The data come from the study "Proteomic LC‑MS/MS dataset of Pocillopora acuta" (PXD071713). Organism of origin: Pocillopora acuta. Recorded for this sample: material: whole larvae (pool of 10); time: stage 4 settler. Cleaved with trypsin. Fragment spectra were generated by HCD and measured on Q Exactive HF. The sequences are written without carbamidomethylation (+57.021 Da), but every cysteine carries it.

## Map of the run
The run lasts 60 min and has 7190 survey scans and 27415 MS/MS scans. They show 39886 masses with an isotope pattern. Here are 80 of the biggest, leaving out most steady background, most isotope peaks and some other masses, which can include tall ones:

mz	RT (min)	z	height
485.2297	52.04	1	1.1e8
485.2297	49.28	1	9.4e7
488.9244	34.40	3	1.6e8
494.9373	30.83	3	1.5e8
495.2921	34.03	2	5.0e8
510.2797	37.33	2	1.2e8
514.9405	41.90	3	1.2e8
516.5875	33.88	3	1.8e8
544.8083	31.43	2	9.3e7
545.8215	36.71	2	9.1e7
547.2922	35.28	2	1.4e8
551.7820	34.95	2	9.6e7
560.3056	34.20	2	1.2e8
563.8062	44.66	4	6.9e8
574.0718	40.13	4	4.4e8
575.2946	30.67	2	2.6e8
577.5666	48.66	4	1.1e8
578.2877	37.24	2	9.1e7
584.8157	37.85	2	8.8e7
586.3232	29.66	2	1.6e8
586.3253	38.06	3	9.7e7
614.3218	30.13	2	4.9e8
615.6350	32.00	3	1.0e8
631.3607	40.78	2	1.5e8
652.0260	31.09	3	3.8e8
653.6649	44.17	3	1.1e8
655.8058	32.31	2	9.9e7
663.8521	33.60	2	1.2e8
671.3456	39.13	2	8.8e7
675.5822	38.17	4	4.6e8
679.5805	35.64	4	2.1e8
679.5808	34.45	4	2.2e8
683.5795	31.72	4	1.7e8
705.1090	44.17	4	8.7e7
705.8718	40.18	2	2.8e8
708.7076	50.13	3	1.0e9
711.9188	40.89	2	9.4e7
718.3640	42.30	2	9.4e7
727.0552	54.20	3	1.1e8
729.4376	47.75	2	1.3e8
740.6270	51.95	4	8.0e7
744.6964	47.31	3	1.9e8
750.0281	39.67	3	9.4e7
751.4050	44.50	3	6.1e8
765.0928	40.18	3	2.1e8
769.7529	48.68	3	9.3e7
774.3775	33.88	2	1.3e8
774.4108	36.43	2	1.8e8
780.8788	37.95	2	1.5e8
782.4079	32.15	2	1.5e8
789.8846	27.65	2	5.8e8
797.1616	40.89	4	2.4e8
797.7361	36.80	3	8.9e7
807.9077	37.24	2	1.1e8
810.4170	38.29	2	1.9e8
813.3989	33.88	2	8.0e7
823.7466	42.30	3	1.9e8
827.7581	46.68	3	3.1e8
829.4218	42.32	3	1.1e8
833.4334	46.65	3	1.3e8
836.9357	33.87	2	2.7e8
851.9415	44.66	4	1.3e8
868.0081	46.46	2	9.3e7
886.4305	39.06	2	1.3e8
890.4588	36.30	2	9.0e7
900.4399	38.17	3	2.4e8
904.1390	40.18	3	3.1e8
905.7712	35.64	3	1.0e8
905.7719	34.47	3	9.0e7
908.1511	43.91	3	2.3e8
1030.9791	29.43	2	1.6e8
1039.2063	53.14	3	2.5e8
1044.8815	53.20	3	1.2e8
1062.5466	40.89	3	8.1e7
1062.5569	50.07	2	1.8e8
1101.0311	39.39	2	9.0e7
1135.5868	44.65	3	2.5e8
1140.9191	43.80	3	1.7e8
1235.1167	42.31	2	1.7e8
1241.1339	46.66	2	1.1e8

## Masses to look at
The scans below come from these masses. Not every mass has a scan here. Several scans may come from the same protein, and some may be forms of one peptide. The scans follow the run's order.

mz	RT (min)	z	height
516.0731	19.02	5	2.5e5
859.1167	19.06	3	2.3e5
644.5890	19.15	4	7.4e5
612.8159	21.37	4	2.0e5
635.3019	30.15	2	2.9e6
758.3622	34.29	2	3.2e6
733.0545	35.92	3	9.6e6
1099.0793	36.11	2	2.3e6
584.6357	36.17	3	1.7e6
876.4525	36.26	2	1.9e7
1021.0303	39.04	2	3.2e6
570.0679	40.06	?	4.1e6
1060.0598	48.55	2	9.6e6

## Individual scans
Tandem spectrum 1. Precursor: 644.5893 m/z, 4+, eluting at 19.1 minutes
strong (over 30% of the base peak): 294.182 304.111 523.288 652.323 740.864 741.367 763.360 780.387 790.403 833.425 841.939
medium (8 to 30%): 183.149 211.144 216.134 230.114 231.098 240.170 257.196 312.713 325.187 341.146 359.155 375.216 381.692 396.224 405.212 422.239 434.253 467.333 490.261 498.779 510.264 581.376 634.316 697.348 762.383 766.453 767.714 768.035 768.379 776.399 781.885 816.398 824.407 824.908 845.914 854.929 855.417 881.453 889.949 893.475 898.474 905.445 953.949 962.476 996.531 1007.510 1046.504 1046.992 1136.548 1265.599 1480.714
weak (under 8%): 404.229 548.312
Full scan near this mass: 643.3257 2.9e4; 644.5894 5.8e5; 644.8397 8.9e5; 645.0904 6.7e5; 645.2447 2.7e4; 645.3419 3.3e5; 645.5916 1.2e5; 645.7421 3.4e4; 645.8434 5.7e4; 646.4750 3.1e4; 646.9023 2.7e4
Assignment: KKPINANTEVSKEENIQETQFK
Chance of being right: 0.99
Alternatives: none
Protein: Uncharacterized protein (PMEA_00008413, A0AAU9WNB8, Pocillopora meandrina)
Peak labels: 183.149 is int(PI-CO), 211.144 is int(PI), 216.134 is int(SK), 230.114 is int(TQ), 231.098 is int(TE), 240.170 is b2-NH3+, 257.196 is b2+, 294.182 is y2+, 325.187 is int(PIN), 341.146 is int(QET-H2O), 359.155 is int(QET), 375.216 is b7-NH3++, 381.692 is y6-H2O++, 396.224 is int(PINA), 404.229 is y3-H2O+, 405.212 is y3-NH3+, 422.239 is y3+, 434.253 is b8++, 467.333 is b4+, 490.261 is b9-NH3++, 498.779 is b9++, 510.264 is int(PINAN), 523.288 is y4+, 548.312 is b10++, 581.376 is b5+, 634.316 is y5-H2O+, 652.323 is y5+, 697.348 is y11++, 740.864 is y12++, 741.367 is y19+++, 762.383 is y6-H2O+, 763.360 is y6-NH3+, 766.453 is b7+, 776.399 is b14-NH3++, 780.387 is y6+, 781.885 is y13-NH3++, 790.403 is y13++, 833.425 is b15-NH3++, 841.939 is b15++, 845.914 is y14-H2O++, 854.929 is y14++, 893.475 is y7+, 898.474 is b16++, 905.445 is y15++, 953.949 is y16-NH3++, 962.476 is y16++, 996.531 is b9+, 1007.510 is y8+, 1046.504 is y18-NH3++, 1136.548 is y9+, 1265.599 is y10+, 1480.714 is y12+

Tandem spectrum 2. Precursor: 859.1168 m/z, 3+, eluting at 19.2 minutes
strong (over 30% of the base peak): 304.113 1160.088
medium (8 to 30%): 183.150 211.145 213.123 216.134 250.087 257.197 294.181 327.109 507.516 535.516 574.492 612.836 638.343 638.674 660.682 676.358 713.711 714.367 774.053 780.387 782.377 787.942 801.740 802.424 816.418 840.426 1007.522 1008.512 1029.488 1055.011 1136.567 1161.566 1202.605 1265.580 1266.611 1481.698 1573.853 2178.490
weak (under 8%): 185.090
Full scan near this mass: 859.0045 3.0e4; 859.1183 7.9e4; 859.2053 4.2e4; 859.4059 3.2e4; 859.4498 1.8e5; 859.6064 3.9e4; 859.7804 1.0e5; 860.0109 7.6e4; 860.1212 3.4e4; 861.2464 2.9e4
Same neutral mass as scan 1, at another charge and at about the same time. The peaks in common include scan 1's b2+, y2+, y6+, y8+, y9+ and y10+.
Assignment: KKPINANTEVSKEENIQETQFK
Chance of being right: 0.90
Alternatives: none
Protein: Uncharacterized protein (PMEA_00008413, A0AAU9WNB8, Pocillopora meandrina)
Peak labels: 257.197 is b2+, 294.181 is y2+, 780.387 is y6+, 816.418 is y21+++, 1007.522 is y8+, 1055.011 is y18++, 1136.567 is y9+, 1160.088 is y20++, 1265.580 is y10+

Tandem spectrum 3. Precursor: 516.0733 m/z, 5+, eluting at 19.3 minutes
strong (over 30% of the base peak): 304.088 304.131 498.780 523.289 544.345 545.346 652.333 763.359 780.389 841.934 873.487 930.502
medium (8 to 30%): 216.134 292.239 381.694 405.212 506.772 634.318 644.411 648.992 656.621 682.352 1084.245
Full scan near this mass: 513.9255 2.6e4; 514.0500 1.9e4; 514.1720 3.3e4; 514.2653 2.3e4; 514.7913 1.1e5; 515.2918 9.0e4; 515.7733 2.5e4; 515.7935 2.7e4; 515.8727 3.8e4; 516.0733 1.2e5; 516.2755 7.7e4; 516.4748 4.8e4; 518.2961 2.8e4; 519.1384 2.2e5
Assignment: KKPINANTEVSKEENIQETQFK via the M+1 peak
Chance of being right: 0.60
Alternatives: other (0.40)
Protein: Uncharacterized protein (PMEA_00008413, A0AAU9WNB8, Pocillopora meandrina), if the peptide is right
Peak labels: 216.134 is int(SK), 381.694 is y6-H2O++, 405.212 is y3-NH3+, 498.780 is b9++, 523.289 is y4+, 634.318 is y5-H2O+, 652.333 is y5+, 763.359 is y6-NH3+, 780.389 is y6+, 841.934 is b15++

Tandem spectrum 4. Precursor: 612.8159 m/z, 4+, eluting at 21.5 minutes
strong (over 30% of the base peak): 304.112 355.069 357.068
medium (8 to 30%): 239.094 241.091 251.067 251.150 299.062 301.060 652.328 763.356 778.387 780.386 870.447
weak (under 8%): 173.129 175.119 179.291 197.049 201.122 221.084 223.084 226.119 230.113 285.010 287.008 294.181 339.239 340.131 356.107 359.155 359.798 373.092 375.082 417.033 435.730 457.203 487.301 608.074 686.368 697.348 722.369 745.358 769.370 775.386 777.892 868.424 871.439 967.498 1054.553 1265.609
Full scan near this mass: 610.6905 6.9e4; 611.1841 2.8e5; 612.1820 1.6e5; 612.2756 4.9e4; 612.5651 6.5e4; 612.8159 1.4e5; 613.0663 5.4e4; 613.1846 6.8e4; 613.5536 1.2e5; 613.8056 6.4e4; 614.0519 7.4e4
Assignment: KPINANTEVSKEENIQETQFK via the M+1 peak
Chance of being right: 0.90
Alternatives: none
Protein: Uncharacterized protein (PMEA_00008413, A0AAU9WNB8, Pocillopora meandrina)
Peak labels: 294.181 is y2+, 339.239 is b3+, 652.328 is y5+, 697.348 is y11++, 763.356 is y6-NH3+, 769.370 is b14-NH3++, 777.892 is b14++, 778.387 is b14++ M+1, 780.386 is y6+, 1054.553 is b10+, 1265.609 is y10+

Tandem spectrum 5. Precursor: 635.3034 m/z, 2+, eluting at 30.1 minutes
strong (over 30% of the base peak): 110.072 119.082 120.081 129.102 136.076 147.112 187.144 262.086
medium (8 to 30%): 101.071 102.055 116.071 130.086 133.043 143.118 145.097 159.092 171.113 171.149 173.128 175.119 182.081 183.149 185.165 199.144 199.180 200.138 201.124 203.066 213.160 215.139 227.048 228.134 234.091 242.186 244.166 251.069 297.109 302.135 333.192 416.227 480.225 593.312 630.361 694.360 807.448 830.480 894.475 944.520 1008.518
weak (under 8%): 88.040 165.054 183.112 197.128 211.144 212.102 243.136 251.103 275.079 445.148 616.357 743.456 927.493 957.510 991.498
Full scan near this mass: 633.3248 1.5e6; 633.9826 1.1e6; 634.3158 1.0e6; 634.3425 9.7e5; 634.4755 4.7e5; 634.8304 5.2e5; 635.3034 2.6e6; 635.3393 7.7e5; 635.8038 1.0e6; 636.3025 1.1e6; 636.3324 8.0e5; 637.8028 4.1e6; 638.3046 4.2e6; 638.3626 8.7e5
Assignment: TCNSITLM(+15.99)WK
Chance of being right: 0.99
Alternatives: none
Protein: Uncharacterized protein (PMEA_00008413, A0AAU9WNB8, Pocillopora meandrina)
Peak labels: 129.102 is y1-H2O+, 130.086 is y1-NH3+, 133.043 is Imm-C(cam), 147.112 is y1+, 159.092 is Imm-W, 234.091 is a2+, 262.086 is b2+, 333.192 is y2+, 416.227 is y3-CH4SO+, 445.148 is b4-H2O+, 480.225 is y3+, 593.312 is y4+, 630.361 is y5-CH4SO+, 694.360 is y5+, 807.448 is y6+, 830.480 is y7-CH4SO+, 894.475 is y7+, 944.520 is y8-CH4SO+, 991.498 is y8-NH3+, 1008.518 is y8+

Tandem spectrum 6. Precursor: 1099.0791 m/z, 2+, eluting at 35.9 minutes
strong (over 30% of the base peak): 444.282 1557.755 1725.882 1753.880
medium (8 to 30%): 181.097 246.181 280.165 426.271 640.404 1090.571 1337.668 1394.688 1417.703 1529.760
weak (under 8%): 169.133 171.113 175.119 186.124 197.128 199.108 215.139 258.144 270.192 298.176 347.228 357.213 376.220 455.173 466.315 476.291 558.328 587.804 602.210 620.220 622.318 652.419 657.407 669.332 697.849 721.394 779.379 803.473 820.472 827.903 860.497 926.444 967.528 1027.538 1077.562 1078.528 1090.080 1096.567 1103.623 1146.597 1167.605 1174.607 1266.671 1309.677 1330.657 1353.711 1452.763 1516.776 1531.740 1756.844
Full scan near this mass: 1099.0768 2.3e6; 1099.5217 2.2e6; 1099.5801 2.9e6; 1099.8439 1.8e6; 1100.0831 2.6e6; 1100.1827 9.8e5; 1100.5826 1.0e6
Assignment: RIPVSVTCNFYGYPVPTVK
Chance of being right: 0.99
Alternatives: none
Protein: Uncharacterized protein (PMEA_00008413, A0AAU9WNB8, Pocillopora meandrina)
Peak labels: 169.133 is int(PV-CO), 171.113 is int(PT-CO), 181.097 is int(PT-H2O), 197.128 is int(PV), 199.108 is int(PT), 246.181 is y2+, 270.192 is b2+, 280.165 is int(VPT-H2O), 298.176 is int(VPT), 347.228 is y3+, 426.271 is y4-H2O+, 444.282 is y4+, 466.315 is b4+, 587.804 is b10++, 640.404 is y6+, 652.419 is b6+, 669.332 is b11++, 697.849 is b12++, 779.379 is b13++, 803.473 is y7+, 827.903 is b14++, 860.497 is y8+, 1027.538 is b9+, 1090.080 is parent-H2O++, 1090.571 is parent-NH3++, 1174.607 is b10+, 1309.677 is a11+, 1337.668 is b11+, 1394.688 is b12+, 1529.760 is a13+, 1557.755 is b13+, 1725.882 is a15+, 1753.880 is b15+
Further peaks fit a co-eluting peptide: EIDDM(+15.99)IKEADTDSDGKVSYAEFVVM(+15.99)VTQK (3+, m/z 1099.17): 376.220 is y3+, 620.220 is b5+, 721.394 is y6+, 967.528 is y8+, 1096.567 is y9+, 1167.605 is y10+, 1417.703 is y12+, 1516.776 is y13+

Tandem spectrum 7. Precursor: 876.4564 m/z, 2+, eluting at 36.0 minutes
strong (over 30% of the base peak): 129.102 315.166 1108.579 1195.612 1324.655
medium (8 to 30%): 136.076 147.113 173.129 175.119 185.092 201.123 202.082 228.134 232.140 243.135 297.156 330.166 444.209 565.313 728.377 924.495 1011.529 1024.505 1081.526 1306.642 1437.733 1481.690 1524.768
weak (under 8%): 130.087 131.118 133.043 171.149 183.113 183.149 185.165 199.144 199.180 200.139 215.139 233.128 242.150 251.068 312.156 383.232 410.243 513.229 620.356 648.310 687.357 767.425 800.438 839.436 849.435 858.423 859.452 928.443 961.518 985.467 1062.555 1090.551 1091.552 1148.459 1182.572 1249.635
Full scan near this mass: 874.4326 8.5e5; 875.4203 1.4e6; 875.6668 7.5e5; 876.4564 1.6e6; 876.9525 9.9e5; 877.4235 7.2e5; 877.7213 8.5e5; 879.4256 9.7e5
Assignment: INSLESPSPVYSFVGR
Chance of being right: 0.90
Alternatives: none
Protein: Uncharacterized protein (PMEA_00008413, A0AAU9WNB8, Pocillopora meandrina)
Peak labels: 136.076 is Imm-Y, 173.129 is int(SL-CO), 175.119 is y1+, 183.113 is int(SL-H2O), 185.092 is int(SP), 200.139 is a2+, 201.123 is int(SL), 202.082 is int(NS), 215.139 is int(LE-CO), 228.134 is b2+, 232.140 is y2+, 243.135 is int(LE), 297.156 is b3-H2O+, 312.156 is int(SLE-H2O), 315.166 is b3+, 330.166 is int(SLE), 410.243 is b4-H2O+, 444.209 is int(NSLE), 565.313 is y5+, 728.377 is y6+, 924.495 is y8+, 1011.529 is y9+, 1091.552 is y10-NH3+, 1108.579 is y10+, 1195.612 is y11+, 1306.642 is y12-H2O+, 1324.655 is y12+, 1437.733 is y13+, 1524.768 is y14+

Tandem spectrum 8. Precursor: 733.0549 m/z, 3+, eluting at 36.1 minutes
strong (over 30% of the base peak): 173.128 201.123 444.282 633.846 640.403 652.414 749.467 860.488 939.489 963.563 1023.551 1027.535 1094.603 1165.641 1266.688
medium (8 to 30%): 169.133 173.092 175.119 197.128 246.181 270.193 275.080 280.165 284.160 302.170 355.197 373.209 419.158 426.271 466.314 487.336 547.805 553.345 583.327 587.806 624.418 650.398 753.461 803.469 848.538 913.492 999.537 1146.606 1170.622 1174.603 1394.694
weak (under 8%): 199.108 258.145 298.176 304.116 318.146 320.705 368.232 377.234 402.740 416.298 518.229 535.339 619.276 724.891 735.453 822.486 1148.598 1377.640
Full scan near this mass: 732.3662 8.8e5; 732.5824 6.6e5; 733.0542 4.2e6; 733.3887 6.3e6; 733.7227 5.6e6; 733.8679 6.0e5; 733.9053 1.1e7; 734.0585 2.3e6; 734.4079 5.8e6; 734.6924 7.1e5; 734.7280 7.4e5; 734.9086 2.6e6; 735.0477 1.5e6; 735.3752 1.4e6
Same neutral mass as scan 6, at another charge and at about the same time. The peaks in common include scan 6's b10+, b10++, b12+, y2+, y4+, y6+, y7+ and y8+.
Assignment: RIPVSVTCNFYGYPVPTVK
Chance of being right: 0.99
Alternatives: none
Protein: Uncharacterized protein (PMEA_00008413, A0AAU9WNB8, Pocillopora meandrina)
Peak labels: 169.133 is int(PV-CO), 175.119 is b3-H2O++, 197.128 is int(PV), 199.108 is int(PT), 246.181 is y2+, 270.193 is b2+, 275.080 is int(CN), 280.165 is int(VPT-H2O), 284.160 is int(PVS), 298.176 is int(VPT), 318.146 is int(GYP), 320.705 is y6++, 368.232 is b7-H2O++, 377.234 is b7++, 426.271 is y4-H2O+, 444.282 is y4+, 466.314 is b4+, 535.339 is b5-H2O+, 553.345 is b5+, 587.806 is b10++, 624.418 is a6+, 640.403 is y6+, 652.414 is b6+, 735.453 is b7-H2O+, 753.461 is b7+, 803.469 is y7+, 860.488 is y8+, 913.492 is b8+, 999.537 is a9+, 1023.551 is y9+, 1027.535 is b9+, 1146.606 is a10+, 1170.622 is y10+, 1174.603 is b10+, 1394.694 is b12+
Further peaks fit a co-eluting peptide: TVTAMDVVYALKR (2+, m/z 733.91): 201.123 is b2+, 302.170 is b3+, 373.209 is b4+, 416.298 is y3+, 487.336 is y4+, 619.276 is b6+, 650.398 is y5+, 749.467 is y6+, 848.538 is y7+, 963.563 is y8+, 1094.603 is y9+, 1165.641 is y10+, 1266.688 is y11+

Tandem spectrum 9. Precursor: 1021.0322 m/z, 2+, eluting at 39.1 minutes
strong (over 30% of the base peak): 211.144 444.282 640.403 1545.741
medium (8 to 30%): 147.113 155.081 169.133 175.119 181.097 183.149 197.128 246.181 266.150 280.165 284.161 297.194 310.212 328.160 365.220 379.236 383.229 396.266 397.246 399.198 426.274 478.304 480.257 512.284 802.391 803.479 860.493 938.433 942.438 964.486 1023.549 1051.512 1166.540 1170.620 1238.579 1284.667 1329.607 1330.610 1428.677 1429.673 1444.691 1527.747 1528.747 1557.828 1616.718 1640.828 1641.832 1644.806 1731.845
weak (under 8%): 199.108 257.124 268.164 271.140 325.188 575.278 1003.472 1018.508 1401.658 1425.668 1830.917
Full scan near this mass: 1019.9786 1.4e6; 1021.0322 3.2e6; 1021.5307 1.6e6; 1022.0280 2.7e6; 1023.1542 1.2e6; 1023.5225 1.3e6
Relative to scan 8, the neutral mass is about 156.09 Da lighter. The peaks in common include scan 8's y2+, y4+, y6+, y8+, y9+ and y10+. Shifted by that mass: scan 8's b4+ to 310.212 (b3+ here), b5+ to 397.246 (b4+ here), b10+ to 1018.508 (b9+ here), b12+ to 1238.579 (b11+ here).
Assignment: IPVSVTCNFYGYPVPTVK
Chance of being right: 0.90
Alternatives: none
Protein: Uncharacterized protein (PMEA_00008413, A0AAU9WNB8, Pocillopora meandrina)
Peak labels: 147.113 is y1+, 169.133 is int(PV-CO), 181.097 is int(PT-H2O), 183.149 is a2+, 197.128 is int(PV), 199.108 is int(PT), 211.144 is b2+, 246.181 is y2+, 266.150 is int(PVS-H2O), 284.161 is int(PVS), 310.212 is b3+, 379.236 is b4-H2O+, 383.229 is int(PVSV), 397.246 is b4+, 426.274 is y4-H2O+, 444.282 is y4+, 478.304 is b5-H2O+, 512.284 is y9++, 640.403 is y6+, 860.493 is y8+, 964.486 is y17++, 1018.508 is b9+, 1023.549 is y9+, 1170.620 is y10+, 1238.579 is b11+, 1284.667 is y11+, 1401.658 is b12+, 1444.691 is y12+, 1527.747 is y13-H2O+, 1528.747 is y13-H2O+ M+1, 1545.741 is y13+, 1644.806 is y14+, 1731.845 is y15+, 1830.917 is y16+

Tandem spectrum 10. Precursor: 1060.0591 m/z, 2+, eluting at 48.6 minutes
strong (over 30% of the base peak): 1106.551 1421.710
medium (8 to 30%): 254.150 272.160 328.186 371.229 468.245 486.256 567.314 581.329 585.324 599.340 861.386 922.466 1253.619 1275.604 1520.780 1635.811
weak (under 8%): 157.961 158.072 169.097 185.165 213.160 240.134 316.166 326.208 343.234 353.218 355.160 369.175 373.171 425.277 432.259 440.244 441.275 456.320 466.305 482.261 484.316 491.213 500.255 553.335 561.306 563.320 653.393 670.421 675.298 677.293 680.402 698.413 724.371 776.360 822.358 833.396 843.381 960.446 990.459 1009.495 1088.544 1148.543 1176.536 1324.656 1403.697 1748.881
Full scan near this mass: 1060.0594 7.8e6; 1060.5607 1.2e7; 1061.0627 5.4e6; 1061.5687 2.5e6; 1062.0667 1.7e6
Assignment: GTIVLDVPAFPSPTYEWVK
Chance of being right: 0.99
Alternatives: none
Protein: Uncharacterized protein (PMEA_00008413, A0AAU9WNB8, Pocillopora meandrina)
Peak labels: 169.097 is int(PA), 185.165 is int(IV-CO), 213.160 is int(IV), 254.150 is b3-H2O+, 272.160 is b3+, 316.166 is int(PAF), 328.186 is int(VLD), 343.234 is a4+, 353.218 is b4-H2O+, 371.229 is b4+, 432.259 is y3+, 456.320 is a5+, 466.305 is b5-H2O+, 484.316 is b5+, 491.213 is int(PTYE), 561.306 is y4+, 581.329 is b6-H2O+, 599.340 is b6+, 675.298 is int(PSPTYE), 677.293 is int(PTYEW), 680.402 is b7-H2O+, 698.413 is b7+, 724.371 is y5+, 776.360 is int(PTYEWV), 922.466 is y7+, 1009.495 is y8+, 1088.544 is y9-H2O+, 1106.551 is y9+, 1253.619 is y10+, 1324.656 is y11+, 1403.697 is y12-H2O+, 1421.710 is y12+, 1520.780 is y13+, 1635.811 is y14+, 1748.881 is y15+

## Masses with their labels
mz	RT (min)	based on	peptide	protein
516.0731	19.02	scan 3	KKPINANTEVSKEENIQETQFK via the M+1 peak (uncertain)	Uncharacterized protein (A0AAU9WNB8), if the peptide is right
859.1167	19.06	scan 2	KKPINANTEVSKEENIQETQFK	Uncharacterized protein (A0AAU9WNB8)
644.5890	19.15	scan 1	KKPINANTEVSKEENIQETQFK	Uncharacterized protein (A0AAU9WNB8)
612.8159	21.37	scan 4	KPINANTEVSKEENIQETQFK via the M+1 peak	Uncharacterized protein (A0AAU9WNB8)
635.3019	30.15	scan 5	TCNSITLM(+15.99)WK	Uncharacterized protein (A0AAU9WNB8)
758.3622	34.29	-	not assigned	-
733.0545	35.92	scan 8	RIPVSVTCNFYGYPVPTVK	Uncharacterized protein (A0AAU9WNB8)
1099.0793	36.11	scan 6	RIPVSVTCNFYGYPVPTVK	Uncharacterized protein (A0AAU9WNB8)
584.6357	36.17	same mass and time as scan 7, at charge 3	INSLESPSPVYSFVGR	Uncharacterized protein (A0AAU9WNB8)
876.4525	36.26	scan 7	INSLESPSPVYSFVGR	Uncharacterized protein (A0AAU9WNB8)
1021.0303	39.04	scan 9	IPVSVTCNFYGYPVPTVK	Uncharacterized protein (A0AAU9WNB8)
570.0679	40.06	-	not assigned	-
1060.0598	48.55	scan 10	GTIVLDVPAFPSPTYEWVK	Uncharacterized protein (A0AAU9WNB8)

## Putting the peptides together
- Scans 1, 2, 4, 5, 6, 7, 8, 9 and 10: 7 peptides of Uncharacterized protein (PMEA_00008413, A0AAU9WNB8, Pocillopora meandrina). These scans cover residues 138-156, 418-452, 517-526 and 642-663 of its 823 residues. Scan 3 may belong here too.